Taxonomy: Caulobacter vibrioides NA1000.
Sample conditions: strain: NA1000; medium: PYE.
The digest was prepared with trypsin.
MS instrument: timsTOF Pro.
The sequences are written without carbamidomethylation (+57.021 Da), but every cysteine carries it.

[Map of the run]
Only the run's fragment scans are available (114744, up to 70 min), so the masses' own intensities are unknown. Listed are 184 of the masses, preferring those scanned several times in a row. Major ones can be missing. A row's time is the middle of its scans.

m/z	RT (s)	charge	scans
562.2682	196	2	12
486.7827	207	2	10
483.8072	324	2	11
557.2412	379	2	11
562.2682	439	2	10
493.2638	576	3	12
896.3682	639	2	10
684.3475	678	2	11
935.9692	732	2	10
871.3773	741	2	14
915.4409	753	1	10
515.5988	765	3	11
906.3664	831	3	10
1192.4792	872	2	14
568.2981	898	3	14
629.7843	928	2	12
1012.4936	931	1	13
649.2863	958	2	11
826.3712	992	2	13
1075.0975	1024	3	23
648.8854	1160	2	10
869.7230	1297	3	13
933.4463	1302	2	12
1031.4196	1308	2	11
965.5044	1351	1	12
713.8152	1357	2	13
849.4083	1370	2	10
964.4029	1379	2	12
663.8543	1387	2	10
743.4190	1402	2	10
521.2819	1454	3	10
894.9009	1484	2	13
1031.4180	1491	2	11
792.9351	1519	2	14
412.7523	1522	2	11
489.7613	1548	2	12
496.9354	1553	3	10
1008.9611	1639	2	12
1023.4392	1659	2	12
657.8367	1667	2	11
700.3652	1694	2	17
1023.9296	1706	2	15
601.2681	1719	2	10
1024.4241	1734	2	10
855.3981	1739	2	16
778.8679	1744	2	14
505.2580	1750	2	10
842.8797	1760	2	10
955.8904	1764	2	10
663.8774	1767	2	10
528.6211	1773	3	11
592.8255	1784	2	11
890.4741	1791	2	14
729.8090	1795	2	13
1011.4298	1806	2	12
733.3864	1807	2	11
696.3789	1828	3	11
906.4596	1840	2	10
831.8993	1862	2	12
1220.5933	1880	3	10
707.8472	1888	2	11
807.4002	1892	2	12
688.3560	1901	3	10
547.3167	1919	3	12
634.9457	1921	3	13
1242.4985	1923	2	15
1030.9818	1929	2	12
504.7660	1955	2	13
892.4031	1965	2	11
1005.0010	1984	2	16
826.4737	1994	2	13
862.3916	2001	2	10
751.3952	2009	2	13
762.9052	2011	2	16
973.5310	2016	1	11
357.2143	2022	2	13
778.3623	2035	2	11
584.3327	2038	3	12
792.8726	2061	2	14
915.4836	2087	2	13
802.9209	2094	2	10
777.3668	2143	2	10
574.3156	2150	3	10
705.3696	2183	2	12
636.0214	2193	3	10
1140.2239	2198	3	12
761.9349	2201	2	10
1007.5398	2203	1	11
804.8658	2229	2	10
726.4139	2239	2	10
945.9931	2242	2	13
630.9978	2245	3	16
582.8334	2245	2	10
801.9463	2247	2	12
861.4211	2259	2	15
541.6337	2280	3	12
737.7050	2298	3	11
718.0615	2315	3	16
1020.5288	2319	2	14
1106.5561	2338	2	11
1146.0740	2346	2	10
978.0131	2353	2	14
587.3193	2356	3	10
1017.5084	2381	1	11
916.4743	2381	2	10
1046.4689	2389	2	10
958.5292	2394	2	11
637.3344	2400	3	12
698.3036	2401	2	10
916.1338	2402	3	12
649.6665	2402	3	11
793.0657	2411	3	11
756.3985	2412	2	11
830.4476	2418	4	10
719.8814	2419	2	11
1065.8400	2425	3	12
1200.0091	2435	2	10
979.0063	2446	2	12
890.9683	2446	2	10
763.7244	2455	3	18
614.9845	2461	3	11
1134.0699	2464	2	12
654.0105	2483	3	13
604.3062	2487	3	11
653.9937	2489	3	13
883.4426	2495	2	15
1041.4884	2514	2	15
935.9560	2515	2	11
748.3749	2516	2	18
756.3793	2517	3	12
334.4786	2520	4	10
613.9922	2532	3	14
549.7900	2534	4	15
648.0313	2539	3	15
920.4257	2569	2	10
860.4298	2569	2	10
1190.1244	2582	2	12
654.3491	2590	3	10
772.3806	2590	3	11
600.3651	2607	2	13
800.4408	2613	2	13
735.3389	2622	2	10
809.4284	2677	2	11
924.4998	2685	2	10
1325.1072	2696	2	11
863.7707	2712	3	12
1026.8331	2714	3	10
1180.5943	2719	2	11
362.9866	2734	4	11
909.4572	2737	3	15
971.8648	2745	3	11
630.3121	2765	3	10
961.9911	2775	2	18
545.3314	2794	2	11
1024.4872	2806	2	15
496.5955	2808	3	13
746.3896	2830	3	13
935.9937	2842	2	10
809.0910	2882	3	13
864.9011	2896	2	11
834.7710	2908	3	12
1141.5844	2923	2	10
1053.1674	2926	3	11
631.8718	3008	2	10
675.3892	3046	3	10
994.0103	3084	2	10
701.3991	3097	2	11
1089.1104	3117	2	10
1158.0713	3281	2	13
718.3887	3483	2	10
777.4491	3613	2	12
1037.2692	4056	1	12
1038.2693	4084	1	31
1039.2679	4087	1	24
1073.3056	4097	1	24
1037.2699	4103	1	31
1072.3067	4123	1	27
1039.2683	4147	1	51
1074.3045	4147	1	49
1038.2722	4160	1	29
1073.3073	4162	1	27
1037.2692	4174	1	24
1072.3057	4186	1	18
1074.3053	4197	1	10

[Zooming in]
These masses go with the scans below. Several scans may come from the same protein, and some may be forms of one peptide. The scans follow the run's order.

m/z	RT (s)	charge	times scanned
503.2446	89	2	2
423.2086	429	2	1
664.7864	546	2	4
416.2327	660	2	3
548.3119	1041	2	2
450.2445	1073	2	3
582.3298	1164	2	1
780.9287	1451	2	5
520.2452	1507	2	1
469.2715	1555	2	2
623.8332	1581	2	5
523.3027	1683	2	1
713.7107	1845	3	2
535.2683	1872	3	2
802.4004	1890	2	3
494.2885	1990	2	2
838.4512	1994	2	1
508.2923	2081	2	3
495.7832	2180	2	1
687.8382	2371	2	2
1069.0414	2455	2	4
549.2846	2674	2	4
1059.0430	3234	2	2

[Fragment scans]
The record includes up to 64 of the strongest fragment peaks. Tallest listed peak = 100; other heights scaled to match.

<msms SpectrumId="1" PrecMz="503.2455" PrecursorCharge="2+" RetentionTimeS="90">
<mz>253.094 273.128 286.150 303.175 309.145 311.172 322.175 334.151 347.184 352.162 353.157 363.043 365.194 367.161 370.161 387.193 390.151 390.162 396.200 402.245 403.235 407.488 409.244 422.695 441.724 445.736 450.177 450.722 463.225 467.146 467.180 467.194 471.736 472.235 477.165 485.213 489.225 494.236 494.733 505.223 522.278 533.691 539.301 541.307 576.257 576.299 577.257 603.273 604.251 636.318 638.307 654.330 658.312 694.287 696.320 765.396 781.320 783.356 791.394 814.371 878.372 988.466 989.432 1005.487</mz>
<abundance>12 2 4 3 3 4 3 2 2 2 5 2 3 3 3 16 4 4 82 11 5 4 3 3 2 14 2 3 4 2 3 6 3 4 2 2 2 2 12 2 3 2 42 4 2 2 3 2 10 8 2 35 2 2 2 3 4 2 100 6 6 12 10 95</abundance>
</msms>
Proposed peptide: DVHDHVQR
Chance of being right: 0.99
From: Magnesium and cobalt transport protein CorA (CCNA_03285, A0A0H3CBZ0)
Annotation: internal HD = 253.094 | y(2)-NH3 = 286.150 | y(2) = 303.175 | b(3)-H2O = 334.151 | b(3) = 352.162 | internal HVQ = 365.194 | y(6)-H2O²⁺ = 387.193 | internal HDH = 390.151 | y(6)²⁺ = 396.200 | y(3) = 402.245 | y(7)²⁺ = 445.736 | b(4) = 467.194 | parent-H2O²⁺ = 494.236 | parent-NH3²⁺ = 494.733 | y(4)-NH3 = 522.278 | y(4) = 539.301 | a(5) = 576.257 | b(5) = 604.251 | y(5)-H2O = 636.318 | y(5) = 654.330 | y(6) = 791.394 | parent = 1005.487

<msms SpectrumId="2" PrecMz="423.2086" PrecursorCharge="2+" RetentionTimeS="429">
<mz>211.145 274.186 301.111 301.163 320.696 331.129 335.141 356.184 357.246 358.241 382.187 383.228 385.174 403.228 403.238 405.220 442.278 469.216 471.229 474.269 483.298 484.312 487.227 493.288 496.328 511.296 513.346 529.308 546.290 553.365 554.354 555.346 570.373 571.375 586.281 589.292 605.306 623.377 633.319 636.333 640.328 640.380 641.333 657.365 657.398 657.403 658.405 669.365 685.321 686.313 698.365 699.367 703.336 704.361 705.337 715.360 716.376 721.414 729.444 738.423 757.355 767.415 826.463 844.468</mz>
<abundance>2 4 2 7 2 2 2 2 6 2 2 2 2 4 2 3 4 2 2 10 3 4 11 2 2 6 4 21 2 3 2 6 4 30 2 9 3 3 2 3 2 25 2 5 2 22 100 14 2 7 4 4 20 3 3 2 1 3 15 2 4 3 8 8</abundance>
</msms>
Proposed peptide: AANDAEVR
Chance of being right: 0.90
From: Thioredoxin reductase (CCNA_03013, A0A0H3CAI8)
Annotation: y(2) = 274.186 | y(3) = 403.228 | y(4) = 474.269 | y(5) = 589.292 | y(6)-H2O = 685.321 | y(6)-NH3 = 686.313 | y(6) = 703.336
Likely interfering peptide: DASGRPLK, charge 2, m/z 422.24; its peaks: y(3) = 357.246 | b(5) = 487.227 | y(4) = 513.346 | y(5) = 570.373 | y(6) = 657.403

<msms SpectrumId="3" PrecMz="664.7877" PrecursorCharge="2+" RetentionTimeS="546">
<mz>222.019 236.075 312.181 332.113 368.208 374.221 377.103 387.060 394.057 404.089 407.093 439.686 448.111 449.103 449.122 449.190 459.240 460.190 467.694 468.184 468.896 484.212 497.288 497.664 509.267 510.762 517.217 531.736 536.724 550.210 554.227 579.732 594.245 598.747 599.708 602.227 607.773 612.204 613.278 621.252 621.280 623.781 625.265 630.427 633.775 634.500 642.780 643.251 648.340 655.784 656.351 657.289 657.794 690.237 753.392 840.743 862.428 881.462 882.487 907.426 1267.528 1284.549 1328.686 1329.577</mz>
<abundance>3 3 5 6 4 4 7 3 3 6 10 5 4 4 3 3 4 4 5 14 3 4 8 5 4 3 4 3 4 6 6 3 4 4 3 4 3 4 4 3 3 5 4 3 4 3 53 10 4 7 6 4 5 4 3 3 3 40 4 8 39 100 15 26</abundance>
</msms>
Proposed peptide: unknown

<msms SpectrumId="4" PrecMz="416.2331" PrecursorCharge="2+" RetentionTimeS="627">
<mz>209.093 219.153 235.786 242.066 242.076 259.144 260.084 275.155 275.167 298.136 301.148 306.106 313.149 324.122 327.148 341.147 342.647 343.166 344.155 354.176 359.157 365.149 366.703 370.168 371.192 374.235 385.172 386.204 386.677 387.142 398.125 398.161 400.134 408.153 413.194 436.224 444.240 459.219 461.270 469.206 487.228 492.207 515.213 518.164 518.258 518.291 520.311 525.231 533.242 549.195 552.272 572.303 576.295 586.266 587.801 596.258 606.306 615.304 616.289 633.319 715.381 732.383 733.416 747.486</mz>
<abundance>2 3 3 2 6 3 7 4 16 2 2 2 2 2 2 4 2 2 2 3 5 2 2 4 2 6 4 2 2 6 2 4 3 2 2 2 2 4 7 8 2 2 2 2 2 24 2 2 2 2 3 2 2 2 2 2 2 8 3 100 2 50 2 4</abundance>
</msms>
Proposed peptide: VVDGSVGAK
Chance of being right: 0.99
From: Acetyltransferase component of pyruvate dehydrogenase complex (CCNA_01803, A0A0H3C893)
Annotation: internal DGS-H2O = 242.076 | internal DGS = 260.084 | y(3) = 275.167 | internal GSVG = 301.148 | internal VDGS = 359.157 | y(8)²⁺ = 366.703 | b(4) = 371.192 | y(4) = 374.235 | y(5)-NH3 = 444.240 | y(5) = 461.270 | y(6) = 518.291 | y(7)-H2O = 615.304 | y(7)-NH3 = 616.289 | y(7) = 633.319 | y(8) = 732.383

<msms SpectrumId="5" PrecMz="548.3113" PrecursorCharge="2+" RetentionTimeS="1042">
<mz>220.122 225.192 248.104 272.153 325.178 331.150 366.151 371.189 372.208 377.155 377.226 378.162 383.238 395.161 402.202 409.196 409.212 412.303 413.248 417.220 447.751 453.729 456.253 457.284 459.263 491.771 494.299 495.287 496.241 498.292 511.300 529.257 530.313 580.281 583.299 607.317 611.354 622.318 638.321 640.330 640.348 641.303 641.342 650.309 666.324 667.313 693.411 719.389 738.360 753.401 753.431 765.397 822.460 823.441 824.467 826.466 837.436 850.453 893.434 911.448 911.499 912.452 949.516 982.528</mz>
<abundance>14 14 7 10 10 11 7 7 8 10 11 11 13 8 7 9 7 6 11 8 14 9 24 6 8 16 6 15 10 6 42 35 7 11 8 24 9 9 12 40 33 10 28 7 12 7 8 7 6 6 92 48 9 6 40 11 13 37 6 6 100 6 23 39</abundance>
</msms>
Proposed peptide: LASALEQHVK
Chance of being right: 0.99
From: Thioredoxin reductase (CCNA_03013, A0A0H3CAI8)
Annotation: y(3) = 383.238 | y(8)²⁺ = 456.253 | y(9)²⁺ = 491.771 | y(4) = 511.300 | y(5) = 640.348 | y(6) = 753.431 | y(7) = 824.467 | b(8) = 850.453 | y(8) = 911.499 | b(9) = 949.516 | y(9) = 982.528

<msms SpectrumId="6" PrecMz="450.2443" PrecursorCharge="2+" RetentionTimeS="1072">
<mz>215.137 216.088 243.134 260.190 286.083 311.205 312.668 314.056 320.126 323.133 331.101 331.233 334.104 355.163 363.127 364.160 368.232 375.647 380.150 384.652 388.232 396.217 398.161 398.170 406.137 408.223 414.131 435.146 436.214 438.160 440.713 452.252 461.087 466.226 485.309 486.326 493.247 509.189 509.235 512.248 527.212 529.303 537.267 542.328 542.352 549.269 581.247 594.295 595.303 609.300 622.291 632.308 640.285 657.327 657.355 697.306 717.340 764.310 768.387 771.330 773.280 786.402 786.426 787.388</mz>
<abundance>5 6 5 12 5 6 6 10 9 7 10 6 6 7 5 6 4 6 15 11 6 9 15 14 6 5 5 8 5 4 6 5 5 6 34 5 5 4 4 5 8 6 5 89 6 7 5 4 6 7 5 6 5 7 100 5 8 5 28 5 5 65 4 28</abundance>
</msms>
Proposed peptide: IEDGPGALK
Chance of being right: 0.99
From: 4-hydroxybenzoate octaprenyltransferase (ubiA, A0A0H3CBU3)
Annotation: a(2) = 215.137 | b(2) = 243.134 | y(3) = 331.233 | y(5) = 485.309 | y(6) = 542.328 | b(7)-H2O = 622.291 | b(7) = 640.285 | y(7) = 657.355 | y(8)-H2O = 768.387 | y(8) = 786.402

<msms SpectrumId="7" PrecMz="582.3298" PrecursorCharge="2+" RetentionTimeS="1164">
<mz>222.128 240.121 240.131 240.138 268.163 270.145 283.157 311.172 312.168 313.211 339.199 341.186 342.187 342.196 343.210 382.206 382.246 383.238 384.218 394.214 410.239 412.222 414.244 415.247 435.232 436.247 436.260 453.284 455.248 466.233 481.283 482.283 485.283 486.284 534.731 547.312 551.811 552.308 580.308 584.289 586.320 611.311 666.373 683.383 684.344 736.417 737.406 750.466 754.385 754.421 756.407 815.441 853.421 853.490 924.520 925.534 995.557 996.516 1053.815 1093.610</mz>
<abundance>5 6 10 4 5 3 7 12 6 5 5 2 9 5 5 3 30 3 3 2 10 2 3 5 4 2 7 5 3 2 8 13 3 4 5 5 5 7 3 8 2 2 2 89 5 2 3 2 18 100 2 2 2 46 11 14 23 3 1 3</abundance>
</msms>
Proposed peptide: APAAVAPTAAAPR
Chance of being right: 0.99
From: Acetyltransferase component of pyruvate dehydrogenase complex (CCNA_01803, A0A0H3C893)
Annotation: b(3)-H2O = 222.128 | b(3) = 240.131 | internal VAP = 268.163 | internal APT = 270.145 | b(4) = 311.172 | y(7)²⁺ = 342.196 | y(3) = 343.210 | a(5) = 382.246 | b(5) = 410.239 | internal PTAAA = 412.222 | y(4) = 414.244 | a(6) = 453.284 | b(6) = 481.283 | y(5) = 485.283 | y(6) = 586.320 | y(7) = 683.383 | y(8)-H2O = 736.417 | y(8)-NH3 = 737.406 | y(8) = 754.421 | y(9) = 853.490 | y(10) = 924.520 | y(11) = 995.557

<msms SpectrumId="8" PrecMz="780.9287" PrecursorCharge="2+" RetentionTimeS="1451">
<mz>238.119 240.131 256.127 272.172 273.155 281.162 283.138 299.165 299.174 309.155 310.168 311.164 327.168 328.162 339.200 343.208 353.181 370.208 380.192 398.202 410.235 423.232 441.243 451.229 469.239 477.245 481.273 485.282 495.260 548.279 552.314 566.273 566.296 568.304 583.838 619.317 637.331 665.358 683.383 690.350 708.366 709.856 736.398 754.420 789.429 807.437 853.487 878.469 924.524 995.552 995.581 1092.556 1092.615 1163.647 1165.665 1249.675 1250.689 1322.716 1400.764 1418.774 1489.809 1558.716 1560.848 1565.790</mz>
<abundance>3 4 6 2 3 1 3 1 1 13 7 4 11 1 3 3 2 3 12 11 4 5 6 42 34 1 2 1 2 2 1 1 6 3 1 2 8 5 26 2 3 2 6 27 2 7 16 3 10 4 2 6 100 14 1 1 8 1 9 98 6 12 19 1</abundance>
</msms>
Against scan 7, the neutral mass is about 397.20 Da heavier. The peaks in common include scan 7's y(3), y(5), y(7), y(8), y(9), y(10) and y(11). Shifted by that mass: scan 7's b(3) to 637.331 (b(8) here), b(4) to 708.366 (b(9) here), b(5) to 807.437 (b(10) here), b(6) to 878.469 (b(11) here).
Proposed peptide: AAPASAPAAVAPTAAAPR
Chance of being right: 0.99
From: Acetyltransferase component of pyruvate dehydrogenase complex (CCNA_01803, A0A0H3C893)
Annotation: internal PAS-H2O = 238.119 | b(3) = 240.131 | internal PAS = 256.127 | y(2) = 272.172 | internal APAS = 327.168 | internal PAAV = 339.200 | y(3) = 343.208 | a(5) = 370.208 | b(5)-H2O = 380.192 | b(5) = 398.202 | a(6) = 441.243 | b(6)-H2O = 451.229 | b(6) = 469.239 | y(5) = 485.282 | b(7)-H2O = 548.279 | b(7) = 566.296 | b(8)-H2O = 619.317 | b(8) = 637.331 | y(7) = 683.383 | b(9)-H2O = 690.350 | b(9) = 708.366 | y(8) = 754.420 | b(10)-H2O = 789.429 | b(10) = 807.437 | y(9) = 853.487 | b(11) = 878.469 | y(10) = 924.524 | y(11) = 995.552 | y(12) = 1092.615 | y(13) = 1163.647 | y(14) = 1250.689 | y(16)-H2O = 1400.764 | y(16) = 1418.774 | y(17) = 1489.809 | parent = 1560.848

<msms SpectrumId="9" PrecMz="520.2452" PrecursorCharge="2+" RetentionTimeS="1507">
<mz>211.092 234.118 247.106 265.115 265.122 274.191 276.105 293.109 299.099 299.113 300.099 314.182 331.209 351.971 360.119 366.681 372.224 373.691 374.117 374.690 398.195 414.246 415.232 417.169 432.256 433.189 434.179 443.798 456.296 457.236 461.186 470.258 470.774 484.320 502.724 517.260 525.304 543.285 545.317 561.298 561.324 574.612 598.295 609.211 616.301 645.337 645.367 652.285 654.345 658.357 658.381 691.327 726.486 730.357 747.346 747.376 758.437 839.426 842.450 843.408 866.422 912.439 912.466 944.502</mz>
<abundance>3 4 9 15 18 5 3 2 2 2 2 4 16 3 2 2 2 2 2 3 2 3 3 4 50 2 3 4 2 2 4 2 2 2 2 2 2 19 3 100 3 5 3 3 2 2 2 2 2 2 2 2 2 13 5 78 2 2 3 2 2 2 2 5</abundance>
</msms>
Proposed peptide: EYWETGVR
Chance of being right: 0.99
From: Methylenetetrahydrofolate reductase (CCNA_02224, A0A0H3C9A8)
Annotation: a(2) = 265.115 | b(2) = 293.109 | y(3)-NH3 = 314.182 | y(3) = 331.209 | y(4)-H2O = 414.246 | y(4)-NH3 = 415.232 | y(4) = 432.256 | b(3)-H2O = 461.186 | y(5)-H2O = 543.285 | y(5) = 561.298 | y(6)-NH3 = 730.357 | y(6) = 747.376

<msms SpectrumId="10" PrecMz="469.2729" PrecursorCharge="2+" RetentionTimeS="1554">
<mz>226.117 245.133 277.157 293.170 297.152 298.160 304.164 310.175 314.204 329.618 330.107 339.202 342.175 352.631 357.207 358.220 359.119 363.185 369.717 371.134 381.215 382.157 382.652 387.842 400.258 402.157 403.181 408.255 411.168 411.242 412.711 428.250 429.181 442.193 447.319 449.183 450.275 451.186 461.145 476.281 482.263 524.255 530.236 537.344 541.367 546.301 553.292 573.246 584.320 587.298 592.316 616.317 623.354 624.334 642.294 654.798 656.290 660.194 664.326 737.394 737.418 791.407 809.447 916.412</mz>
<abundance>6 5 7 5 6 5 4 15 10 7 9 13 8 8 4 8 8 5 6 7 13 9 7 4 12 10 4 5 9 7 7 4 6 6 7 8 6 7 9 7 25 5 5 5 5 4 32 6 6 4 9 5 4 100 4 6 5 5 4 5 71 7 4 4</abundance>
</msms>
Proposed peptide: SLIAATAYK
Chance of being right: 0.99
From: Magnesium and cobalt transport protein CorA (CCNA_03285, A0A0H3CBZ0)
Annotation: y(5)²⁺ = 277.157 | y(2) = 310.175 | b(3) = 314.204 | y(3) = 381.215 | y(4) = 482.263 | y(5) = 553.292 | y(6) = 624.334 | y(7) = 737.418

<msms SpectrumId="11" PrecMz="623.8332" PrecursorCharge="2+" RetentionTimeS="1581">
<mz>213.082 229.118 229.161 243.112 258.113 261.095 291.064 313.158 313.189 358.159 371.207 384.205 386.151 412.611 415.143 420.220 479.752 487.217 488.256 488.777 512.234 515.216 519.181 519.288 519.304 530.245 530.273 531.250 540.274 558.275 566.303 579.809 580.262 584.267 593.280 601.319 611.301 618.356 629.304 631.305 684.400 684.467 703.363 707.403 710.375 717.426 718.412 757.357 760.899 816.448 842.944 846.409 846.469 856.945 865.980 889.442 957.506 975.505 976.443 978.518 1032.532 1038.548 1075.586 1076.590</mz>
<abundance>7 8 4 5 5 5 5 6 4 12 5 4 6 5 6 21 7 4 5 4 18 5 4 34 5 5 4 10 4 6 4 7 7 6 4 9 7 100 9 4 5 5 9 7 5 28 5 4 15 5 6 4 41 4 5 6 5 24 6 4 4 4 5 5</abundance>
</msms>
Proposed peptide: not identified

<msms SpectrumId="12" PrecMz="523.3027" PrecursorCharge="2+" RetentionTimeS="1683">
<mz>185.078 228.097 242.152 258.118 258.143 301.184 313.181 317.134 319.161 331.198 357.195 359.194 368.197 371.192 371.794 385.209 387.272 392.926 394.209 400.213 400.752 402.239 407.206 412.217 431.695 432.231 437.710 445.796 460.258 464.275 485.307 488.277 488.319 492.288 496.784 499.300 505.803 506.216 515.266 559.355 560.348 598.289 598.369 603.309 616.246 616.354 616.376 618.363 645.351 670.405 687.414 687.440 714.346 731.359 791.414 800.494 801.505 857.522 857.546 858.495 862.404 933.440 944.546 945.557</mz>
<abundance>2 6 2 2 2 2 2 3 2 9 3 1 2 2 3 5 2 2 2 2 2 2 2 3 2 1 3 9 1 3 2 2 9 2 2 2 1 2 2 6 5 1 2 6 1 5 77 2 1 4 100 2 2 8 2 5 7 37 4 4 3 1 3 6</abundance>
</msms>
Proposed peptide: TSGLAGATVLR
Chance of being right: 0.99
From: PII-like signaling protein (CCNA_02810, A0A0H3CD59)
Annotation: b(3)-H2O = 228.097 | internal SGL = 258.143 | a(4) = 331.198 | b(4) = 359.194 | y(3) = 387.272 | y(8)²⁺ = 400.752 | b(5)-H2O = 412.217 | y(4) = 488.319 | y(5) = 559.355 | y(6)-H2O = 598.369 | y(6) = 616.376 | y(7) = 687.414 | y(8) = 800.494 | y(9) = 857.522 | y(10) = 944.546

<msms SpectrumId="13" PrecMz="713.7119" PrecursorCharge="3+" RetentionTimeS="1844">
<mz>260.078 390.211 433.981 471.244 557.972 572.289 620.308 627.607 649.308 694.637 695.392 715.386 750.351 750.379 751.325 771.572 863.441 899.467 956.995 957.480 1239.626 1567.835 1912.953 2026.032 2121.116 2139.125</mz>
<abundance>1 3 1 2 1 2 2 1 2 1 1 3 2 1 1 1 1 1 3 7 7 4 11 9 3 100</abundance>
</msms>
Proposed peptide: ILDETSLKPAAHLTCVGASR
Chance of being right: 0.99
From: Methylenetetrahydrofolate reductase (CCNA_02224, A0A0H3C9A8)
Annotation: y(4) = 390.211 | b(4) = 471.244 | b(5) = 572.289 | y(12)²⁺ = 620.308 | y(6) = 649.308 | b(13)²⁺ = 695.392 | y(7) = 750.351 | y(8) = 863.441 | y(17)²⁺ = 899.467 | y(12) = 1239.626 | y(15) = 1567.835 | y(18) = 1912.953 | y(19) = 2026.032 | parent = 2139.125

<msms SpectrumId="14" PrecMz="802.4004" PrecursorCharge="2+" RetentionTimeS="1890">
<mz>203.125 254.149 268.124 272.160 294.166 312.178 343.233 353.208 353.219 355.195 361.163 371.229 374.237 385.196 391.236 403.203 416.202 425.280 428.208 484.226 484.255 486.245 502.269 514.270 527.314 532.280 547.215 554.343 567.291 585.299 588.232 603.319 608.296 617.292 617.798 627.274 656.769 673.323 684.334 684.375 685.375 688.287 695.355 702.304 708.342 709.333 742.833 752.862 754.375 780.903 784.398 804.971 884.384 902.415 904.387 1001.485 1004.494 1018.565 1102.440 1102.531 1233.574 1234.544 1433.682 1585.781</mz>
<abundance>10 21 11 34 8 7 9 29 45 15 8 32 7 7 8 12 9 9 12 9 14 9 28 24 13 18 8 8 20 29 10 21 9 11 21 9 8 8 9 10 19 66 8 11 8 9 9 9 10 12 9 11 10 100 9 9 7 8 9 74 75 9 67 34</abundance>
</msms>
Proposed peptide: VATVMTVTLTCDHR
Chance of being right: 0.99
From: Acetyltransferase component of pyruvate dehydrogenase complex (CCNA_01803, A0A0H3C893)
Annotation: b(3)-H2O = 254.149 | b(3) = 272.160 | y(2)-H2O = 294.166 | y(2) = 312.178 | a(4) = 343.233 | b(4)-H2O = 353.219 | b(4) = 371.229 | internal ATVM = 403.203 | b(5)-H2O = 484.255 | b(5) = 502.269 | b(6) = 603.319 | y(10)²⁺ = 617.292 | b(7)-H2O = 684.375 | y(5) = 688.287 | y(12)-H2O²⁺ = 708.342 | y(13)²⁺ = 752.862 | y(7) = 902.415 | y(8) = 1001.485 | y(9) = 1102.531 | y(10) = 1233.574 | y(12) = 1433.682

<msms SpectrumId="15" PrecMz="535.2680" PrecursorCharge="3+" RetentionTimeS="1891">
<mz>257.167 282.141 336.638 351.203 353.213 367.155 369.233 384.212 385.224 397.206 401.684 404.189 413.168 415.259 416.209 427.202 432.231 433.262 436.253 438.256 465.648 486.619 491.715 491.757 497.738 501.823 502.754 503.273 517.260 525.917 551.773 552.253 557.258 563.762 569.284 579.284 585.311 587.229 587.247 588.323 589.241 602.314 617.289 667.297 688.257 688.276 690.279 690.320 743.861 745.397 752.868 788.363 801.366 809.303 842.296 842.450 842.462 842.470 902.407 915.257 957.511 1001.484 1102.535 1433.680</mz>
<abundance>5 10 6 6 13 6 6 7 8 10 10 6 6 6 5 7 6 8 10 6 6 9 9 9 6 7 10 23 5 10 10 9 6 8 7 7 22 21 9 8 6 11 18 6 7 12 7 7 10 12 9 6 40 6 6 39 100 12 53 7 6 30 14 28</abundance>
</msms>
Same neutral mass as scan 14, at another charge and at about the same time. Shared peaks include that scan's y(5), y(7), y(8), y(9), y(10)²⁺, y(12) and y(13)²⁺.
Proposed peptide: VATVMTVTLTCDHR
Chance of being right: 0.99
From: Acetyltransferase component of pyruvate dehydrogenase complex (CCNA_01803, A0A0H3C893)
Annotation: b(4)-H2O = 353.213 | y(3) = 427.202 | y(9)²⁺ = 551.773 | b(6)-H2O = 585.311 | y(4) = 587.229 | y(10)²⁺ = 617.289 | y(5) = 688.276 | y(13)-H2O²⁺ = 743.861 | y(13)²⁺ = 752.868 | y(6) = 801.366 | y(7) = 902.407 | y(8) = 1001.484 | y(9) = 1102.535 | y(12) = 1433.680

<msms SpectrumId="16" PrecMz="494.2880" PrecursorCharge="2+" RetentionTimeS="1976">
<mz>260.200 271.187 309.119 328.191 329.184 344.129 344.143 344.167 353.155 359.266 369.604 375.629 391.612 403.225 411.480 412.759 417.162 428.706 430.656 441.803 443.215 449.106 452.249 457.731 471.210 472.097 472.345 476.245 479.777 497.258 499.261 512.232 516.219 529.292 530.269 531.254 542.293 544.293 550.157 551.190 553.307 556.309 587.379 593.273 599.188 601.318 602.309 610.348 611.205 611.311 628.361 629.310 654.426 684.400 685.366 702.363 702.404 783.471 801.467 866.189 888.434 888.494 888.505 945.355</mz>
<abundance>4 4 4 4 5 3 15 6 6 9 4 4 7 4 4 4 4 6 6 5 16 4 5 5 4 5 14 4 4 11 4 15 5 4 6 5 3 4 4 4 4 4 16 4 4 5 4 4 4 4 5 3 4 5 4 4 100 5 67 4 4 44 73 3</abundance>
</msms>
Proposed peptide: VSVN[Deamidated]DIVIK
Chance of being right: 0.99
From: Acetyltransferase component of pyruvate dehydrogenase complex (CCNA_01803, A0A0H3C893)
Annotation: y(2) = 260.200 | internal N[Deamidated]DI = 344.143 | y(3) = 359.266 | internal SVN[Deamidated]D = 417.162 | internal VN[Deamidated]DI = 443.215 | y(4) = 472.345 | y(5) = 587.379 | a(6) = 601.318 | b(6)-H2O = 611.311 | b(6) = 629.310 | y(6)-H2O = 684.400 | y(6)-NH3 = 685.366 | y(6) = 702.404 | y(7)-H2O = 783.471 | y(7) = 801.467 | y(8) = 888.505

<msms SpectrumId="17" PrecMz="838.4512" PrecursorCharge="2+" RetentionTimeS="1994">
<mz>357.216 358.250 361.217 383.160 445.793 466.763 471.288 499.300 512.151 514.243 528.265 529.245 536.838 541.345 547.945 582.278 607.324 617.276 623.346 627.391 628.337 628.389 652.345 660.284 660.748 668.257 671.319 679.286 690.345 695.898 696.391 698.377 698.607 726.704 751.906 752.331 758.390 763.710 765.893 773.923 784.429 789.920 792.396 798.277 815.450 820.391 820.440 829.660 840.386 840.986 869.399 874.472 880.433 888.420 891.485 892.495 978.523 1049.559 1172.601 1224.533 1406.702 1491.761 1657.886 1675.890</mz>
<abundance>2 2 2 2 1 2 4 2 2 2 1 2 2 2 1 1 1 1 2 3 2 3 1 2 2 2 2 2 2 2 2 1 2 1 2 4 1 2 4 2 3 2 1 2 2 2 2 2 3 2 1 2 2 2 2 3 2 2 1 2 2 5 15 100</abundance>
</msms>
Proposed peptide: ALLDDVASTSDKVSVR
Chance of being right: 0.90
From: Thioredoxin reductase (CCNA_03013, A0A0H3CAI8)
Annotation: y(3) = 361.217 | b(5) = 528.265 | b(7) = 698.377 | y(8)-NH3 = 874.472 | y(8) = 891.485 | y(9) = 978.523 | y(10) = 1049.559 | y(14) = 1491.761 | parent = 1675.890

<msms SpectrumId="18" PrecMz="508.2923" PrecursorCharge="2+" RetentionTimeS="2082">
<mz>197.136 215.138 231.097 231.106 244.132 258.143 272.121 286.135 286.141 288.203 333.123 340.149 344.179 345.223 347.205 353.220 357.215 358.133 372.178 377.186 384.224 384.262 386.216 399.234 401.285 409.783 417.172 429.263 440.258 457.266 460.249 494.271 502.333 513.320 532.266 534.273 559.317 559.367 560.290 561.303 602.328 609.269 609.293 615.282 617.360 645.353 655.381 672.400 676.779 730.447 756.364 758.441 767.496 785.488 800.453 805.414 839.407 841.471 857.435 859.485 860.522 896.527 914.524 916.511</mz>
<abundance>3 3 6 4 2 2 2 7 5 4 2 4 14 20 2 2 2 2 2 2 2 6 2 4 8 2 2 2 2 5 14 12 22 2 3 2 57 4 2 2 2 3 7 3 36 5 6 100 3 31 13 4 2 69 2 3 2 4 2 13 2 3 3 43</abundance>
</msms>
Proposed peptide: TEILVDGLR
Chance of being right: 0.99
From: Magnesium and cobalt transport protein CorA (CCNA_03285, A0A0H3CBZ0)
Annotation: b(2) = 231.097 | internal VDG = 272.121 | y(2) = 288.203 | b(3) = 344.179 | y(3) = 345.223 | b(4) = 457.266 | y(4) = 460.249 | y(5) = 559.317 | y(6)-NH3 = 655.381 | y(6) = 672.400 | y(7) = 785.488 | b(8) = 841.471 | y(8)-H2O = 896.527 | y(8) = 914.524
Likely interfering peptide: VGEIDTLIR, charge 2, m/z 508.29; its peaks: y(3) = 401.285 | y(4) = 502.333 | y(5) = 617.360 | y(6) = 730.447 | y(7) = 859.485 | y(8) = 916.511

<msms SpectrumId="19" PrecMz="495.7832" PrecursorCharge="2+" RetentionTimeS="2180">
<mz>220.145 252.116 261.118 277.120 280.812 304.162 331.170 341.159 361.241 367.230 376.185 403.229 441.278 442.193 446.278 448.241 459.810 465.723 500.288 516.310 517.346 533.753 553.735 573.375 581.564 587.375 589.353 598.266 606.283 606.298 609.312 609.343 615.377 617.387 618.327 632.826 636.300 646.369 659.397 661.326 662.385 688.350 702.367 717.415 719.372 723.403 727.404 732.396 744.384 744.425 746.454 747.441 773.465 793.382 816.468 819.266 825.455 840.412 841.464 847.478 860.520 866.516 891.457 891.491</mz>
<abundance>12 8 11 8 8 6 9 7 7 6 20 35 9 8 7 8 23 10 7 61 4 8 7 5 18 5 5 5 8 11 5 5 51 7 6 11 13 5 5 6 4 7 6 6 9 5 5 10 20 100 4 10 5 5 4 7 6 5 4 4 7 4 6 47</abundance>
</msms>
Proposed peptide: VFEVLVER
Chance of being right: 0.99
From: PII-like signaling protein (CCNA_02810, A0A0H3CD59)
Annotation: y(2) = 304.162 | b(3) = 376.185 | y(3) = 403.229 | y(4) = 516.310 | y(5) = 615.377 | y(6)-NH3 = 727.404 | y(6) = 744.425 | y(7) = 891.491

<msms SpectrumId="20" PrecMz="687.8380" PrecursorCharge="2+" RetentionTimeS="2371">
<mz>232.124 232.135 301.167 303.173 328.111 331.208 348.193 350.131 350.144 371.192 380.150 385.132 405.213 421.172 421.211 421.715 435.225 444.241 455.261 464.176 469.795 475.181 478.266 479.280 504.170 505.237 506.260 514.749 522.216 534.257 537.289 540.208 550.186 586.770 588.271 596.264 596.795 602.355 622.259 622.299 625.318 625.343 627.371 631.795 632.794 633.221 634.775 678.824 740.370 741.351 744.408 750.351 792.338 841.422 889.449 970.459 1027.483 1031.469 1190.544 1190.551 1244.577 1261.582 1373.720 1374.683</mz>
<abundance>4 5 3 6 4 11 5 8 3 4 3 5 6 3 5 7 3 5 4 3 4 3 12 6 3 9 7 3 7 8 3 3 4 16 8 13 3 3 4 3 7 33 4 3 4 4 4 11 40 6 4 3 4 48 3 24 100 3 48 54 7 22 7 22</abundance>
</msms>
Proposed peptide: IAYGETDFFVGR
Chance of being right: 0.99
From: Magnesium and cobalt transport protein CorA (CCNA_03285, A0A0H3CBZ0)
Annotation: y(3) = 331.208 | b(3) = 348.193 | b(4) = 405.213 | internal AYGE = 421.172 | y(7)²⁺ = 421.211 | y(9)-H2O²⁺ = 505.237 | a(5) = 506.260 | b(5) = 534.257 | y(10)-H2O²⁺ = 586.770 | y(5) = 625.343 | parent-H2O²⁺ = 678.824 | y(6) = 740.370 | y(7) = 841.422 | y(8) = 970.459 | y(9) = 1027.483 | y(10) = 1190.544 | y(11) = 1261.582

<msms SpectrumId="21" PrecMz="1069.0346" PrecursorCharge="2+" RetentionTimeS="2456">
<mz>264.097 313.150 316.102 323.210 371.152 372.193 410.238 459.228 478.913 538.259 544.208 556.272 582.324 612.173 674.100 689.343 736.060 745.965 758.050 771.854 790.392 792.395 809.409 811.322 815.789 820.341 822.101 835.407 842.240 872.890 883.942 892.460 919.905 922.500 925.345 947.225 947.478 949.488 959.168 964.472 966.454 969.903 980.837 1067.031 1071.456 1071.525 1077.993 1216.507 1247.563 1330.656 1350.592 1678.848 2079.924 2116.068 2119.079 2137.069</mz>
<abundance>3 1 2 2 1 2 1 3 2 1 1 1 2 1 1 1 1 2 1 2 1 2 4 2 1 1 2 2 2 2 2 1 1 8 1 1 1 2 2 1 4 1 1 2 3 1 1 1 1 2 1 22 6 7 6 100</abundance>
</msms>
Proposed peptide: TAAQSPPGVLPDAAATNWVDR
Chance of being right: 0.90
From: 4-hydroxybenzoate octaprenyltransferase (ubiA, A0A0H3CBU3)
Annotation: internal QSP = 313.150 | b(4) = 372.193 | b(5) = 459.228 | b(6)-H2O = 538.259 | b(6) = 556.272 | y(5) = 689.343 | y(6) = 790.392 | b(9)-NH3 = 792.395 | b(9) = 809.409 | b(10) = 922.500 | y(18)²⁺ = 947.478 | b(15)-NH3 = 1330.656 | y(16) = 1678.848 | parent = 2137.069

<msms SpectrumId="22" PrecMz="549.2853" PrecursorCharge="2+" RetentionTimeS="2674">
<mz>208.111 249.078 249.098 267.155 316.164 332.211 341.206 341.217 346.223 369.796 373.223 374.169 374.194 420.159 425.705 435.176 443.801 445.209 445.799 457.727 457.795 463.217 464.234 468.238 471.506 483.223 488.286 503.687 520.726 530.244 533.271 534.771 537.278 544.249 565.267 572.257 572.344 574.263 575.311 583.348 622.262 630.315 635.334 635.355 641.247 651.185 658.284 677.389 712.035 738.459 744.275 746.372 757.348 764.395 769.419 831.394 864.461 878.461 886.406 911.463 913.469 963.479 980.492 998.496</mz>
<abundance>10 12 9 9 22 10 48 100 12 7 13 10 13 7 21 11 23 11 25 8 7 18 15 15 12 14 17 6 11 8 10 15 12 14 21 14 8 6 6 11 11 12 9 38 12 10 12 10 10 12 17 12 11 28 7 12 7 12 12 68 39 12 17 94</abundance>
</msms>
Proposed peptide: VSFEFFPPK
Chance of being right: 0.99
From: Methylenetetrahydrofolate reductase (CCNA_02224, A0A0H3C9A8)
Annotation: b(3)-H2O = 316.164 | y(3) = 341.217 | b(4)-H2O = 445.209 | b(4) = 463.217 | y(4) = 488.286 | y(5) = 635.355 | b(6) = 757.348 | y(6) = 764.395 | y(7) = 911.463 | y(8)-H2O = 980.492 | y(8) = 998.496

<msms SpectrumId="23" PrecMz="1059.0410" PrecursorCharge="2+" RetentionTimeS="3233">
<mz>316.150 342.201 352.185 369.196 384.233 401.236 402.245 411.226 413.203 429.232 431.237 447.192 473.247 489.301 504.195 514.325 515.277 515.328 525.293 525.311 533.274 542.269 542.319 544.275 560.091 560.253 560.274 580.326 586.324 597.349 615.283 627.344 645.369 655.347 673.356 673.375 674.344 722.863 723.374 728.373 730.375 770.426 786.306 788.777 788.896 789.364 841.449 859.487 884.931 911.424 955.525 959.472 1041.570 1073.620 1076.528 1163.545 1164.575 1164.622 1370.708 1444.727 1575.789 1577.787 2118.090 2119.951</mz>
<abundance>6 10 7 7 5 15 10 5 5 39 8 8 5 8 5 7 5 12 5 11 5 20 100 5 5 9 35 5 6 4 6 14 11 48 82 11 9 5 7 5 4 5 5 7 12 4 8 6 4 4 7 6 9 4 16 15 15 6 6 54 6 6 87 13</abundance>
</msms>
Proposed peptide: SIDILMPALSPTMEEGTLAK
Chance of being right: 0.99
From: Acetyltransferase component of pyruvate dehydrogenase complex (CCNA_01803, A0A0H3C893)
Annotation: b(3) = 316.150 | internal IDI = 342.201 | a(4) = 401.236 | b(4)-H2O = 411.226 | b(4) = 429.232 | y(5) = 489.301 | a(5) = 514.325 | b(5) = 542.319 | b(6)-H2O = 655.347 | b(6) = 673.356 | y(13)²⁺ = 674.344 | y(14)²⁺ = 722.863 | y(7)-NH3 = 730.375 | b(8) = 841.449 | b(10) = 1041.570 | y(10) = 1076.528 | y(11) = 1163.545 | b(13) = 1370.708 | y(14) = 1444.727 | y(15) = 1575.789

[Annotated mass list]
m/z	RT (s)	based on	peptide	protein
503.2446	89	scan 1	DVHDHVQR	Magnesium and cobalt transport protein CorA (A0A0H3CBZ0)
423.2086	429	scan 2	AANDAEVR	Thioredoxin reductase (A0A0H3CAI8)
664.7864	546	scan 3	unknown	-
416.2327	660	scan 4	VVDGSVGAK	Acetyltransferase component of pyruvate dehydrogenase complex (A0A0H3C893)
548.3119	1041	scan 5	LASALEQHVK	Thioredoxin reductase (A0A0H3CAI8)
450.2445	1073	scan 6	IEDGPGALK	ubiA
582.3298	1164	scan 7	APAAVAPTAAAPR	Acetyltransferase component of pyruvate dehydrogenase complex (A0A0H3C893)
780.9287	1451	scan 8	AAPASAPAAVAPTAAAPR	Acetyltransferase component of pyruvate dehydrogenase complex (A0A0H3C893)
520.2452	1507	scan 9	EYWETGVR	Methylenetetrahydrofolate reductase (A0A0H3C9A8)
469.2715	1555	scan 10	SLIAATAYK	Magnesium and cobalt transport protein CorA (A0A0H3CBZ0)
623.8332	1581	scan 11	unknown	-
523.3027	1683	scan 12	TSGLAGATVLR	PII-like signaling protein (A0A0H3CD59)
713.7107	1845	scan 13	ILDETSLKPAAHLTCVGASR	Methylenetetrahydrofolate reductase (A0A0H3C9A8)
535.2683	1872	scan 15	VATVMTVTLTCDHR	Acetyltransferase component of pyruvate dehydrogenase complex (A0A0H3C893)
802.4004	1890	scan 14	VATVMTVTLTCDHR	Acetyltransferase component of pyruvate dehydrogenase complex (A0A0H3C893)
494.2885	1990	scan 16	VSVN[Deamidated]DIVIK	Acetyltransferase component of pyruvate dehydrogenase complex (A0A0H3C893)
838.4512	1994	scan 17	ALLDDVASTSDKVSVR	Thioredoxin reductase (A0A0H3CAI8)
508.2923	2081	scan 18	TEILVDGLR	Magnesium and cobalt transport protein CorA (A0A0H3CBZ0)
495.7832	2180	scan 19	VFEVLVER	PII-like signaling protein (A0A0H3CD59)
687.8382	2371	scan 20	IAYGETDFFVGR	Magnesium and cobalt transport protein CorA (A0A0H3CBZ0)
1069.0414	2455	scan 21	TAAQSPPGVLPDAAATNWVDR	ubiA
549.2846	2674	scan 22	VSFEFFPPK	Methylenetetrahydrofolate reductase (A0A0H3C9A8)
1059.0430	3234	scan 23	SIDILMPALSPTMEEGTLAK	Acetyltransferase component of pyruvate dehydrogenase complex (A0A0H3C893)

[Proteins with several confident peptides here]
- Scans 1, 10, 18 and 20: 4 peptides of Magnesium and cobalt transport protein CorA (CCNA_03285, A0A0H3CBZ0). These scans cover residues 2-10, 93-104 and 224-240 of its 322 residues.
- Scans 2, 5 and 17: 3 peptides of Thioredoxin reductase (CCNA_03013, A0A0H3CAI8). These scans cover residues 38-53, 69-76 and 268-277 of its 527 residues.
- Scans 4, 7, 8, 14, 15, 16 and 23: 6 peptides of Acetyltransferase component of pyruvate dehydrogenase complex (CCNA_01803, A0A0H3C893). These scans cover residues 2-21, 170-187, 257-265 and 389-411 of its 428 residues.
- Scans 6 and 21: 2 peptides of 4-hydroxybenzoate octaprenyltransferase (ubiA, A0A0H3CBU3). These scans cover residues 2-22 and 280-288 of its 315 residues.
- Scans 9, 13 and 22: 3 peptides of Methylenetetrahydrofolate reductase (CCNA_02224, A0A0H3C9A8). These scans cover residues 25-33, 77-96 and 105-112 of its 314 residues.
- Scans 12 and 19: 2 peptides of PII-like signaling protein (CCNA_02810, A0A0H3CD59). These scans cover residues 24-31 and 34-44 of its 113 residues.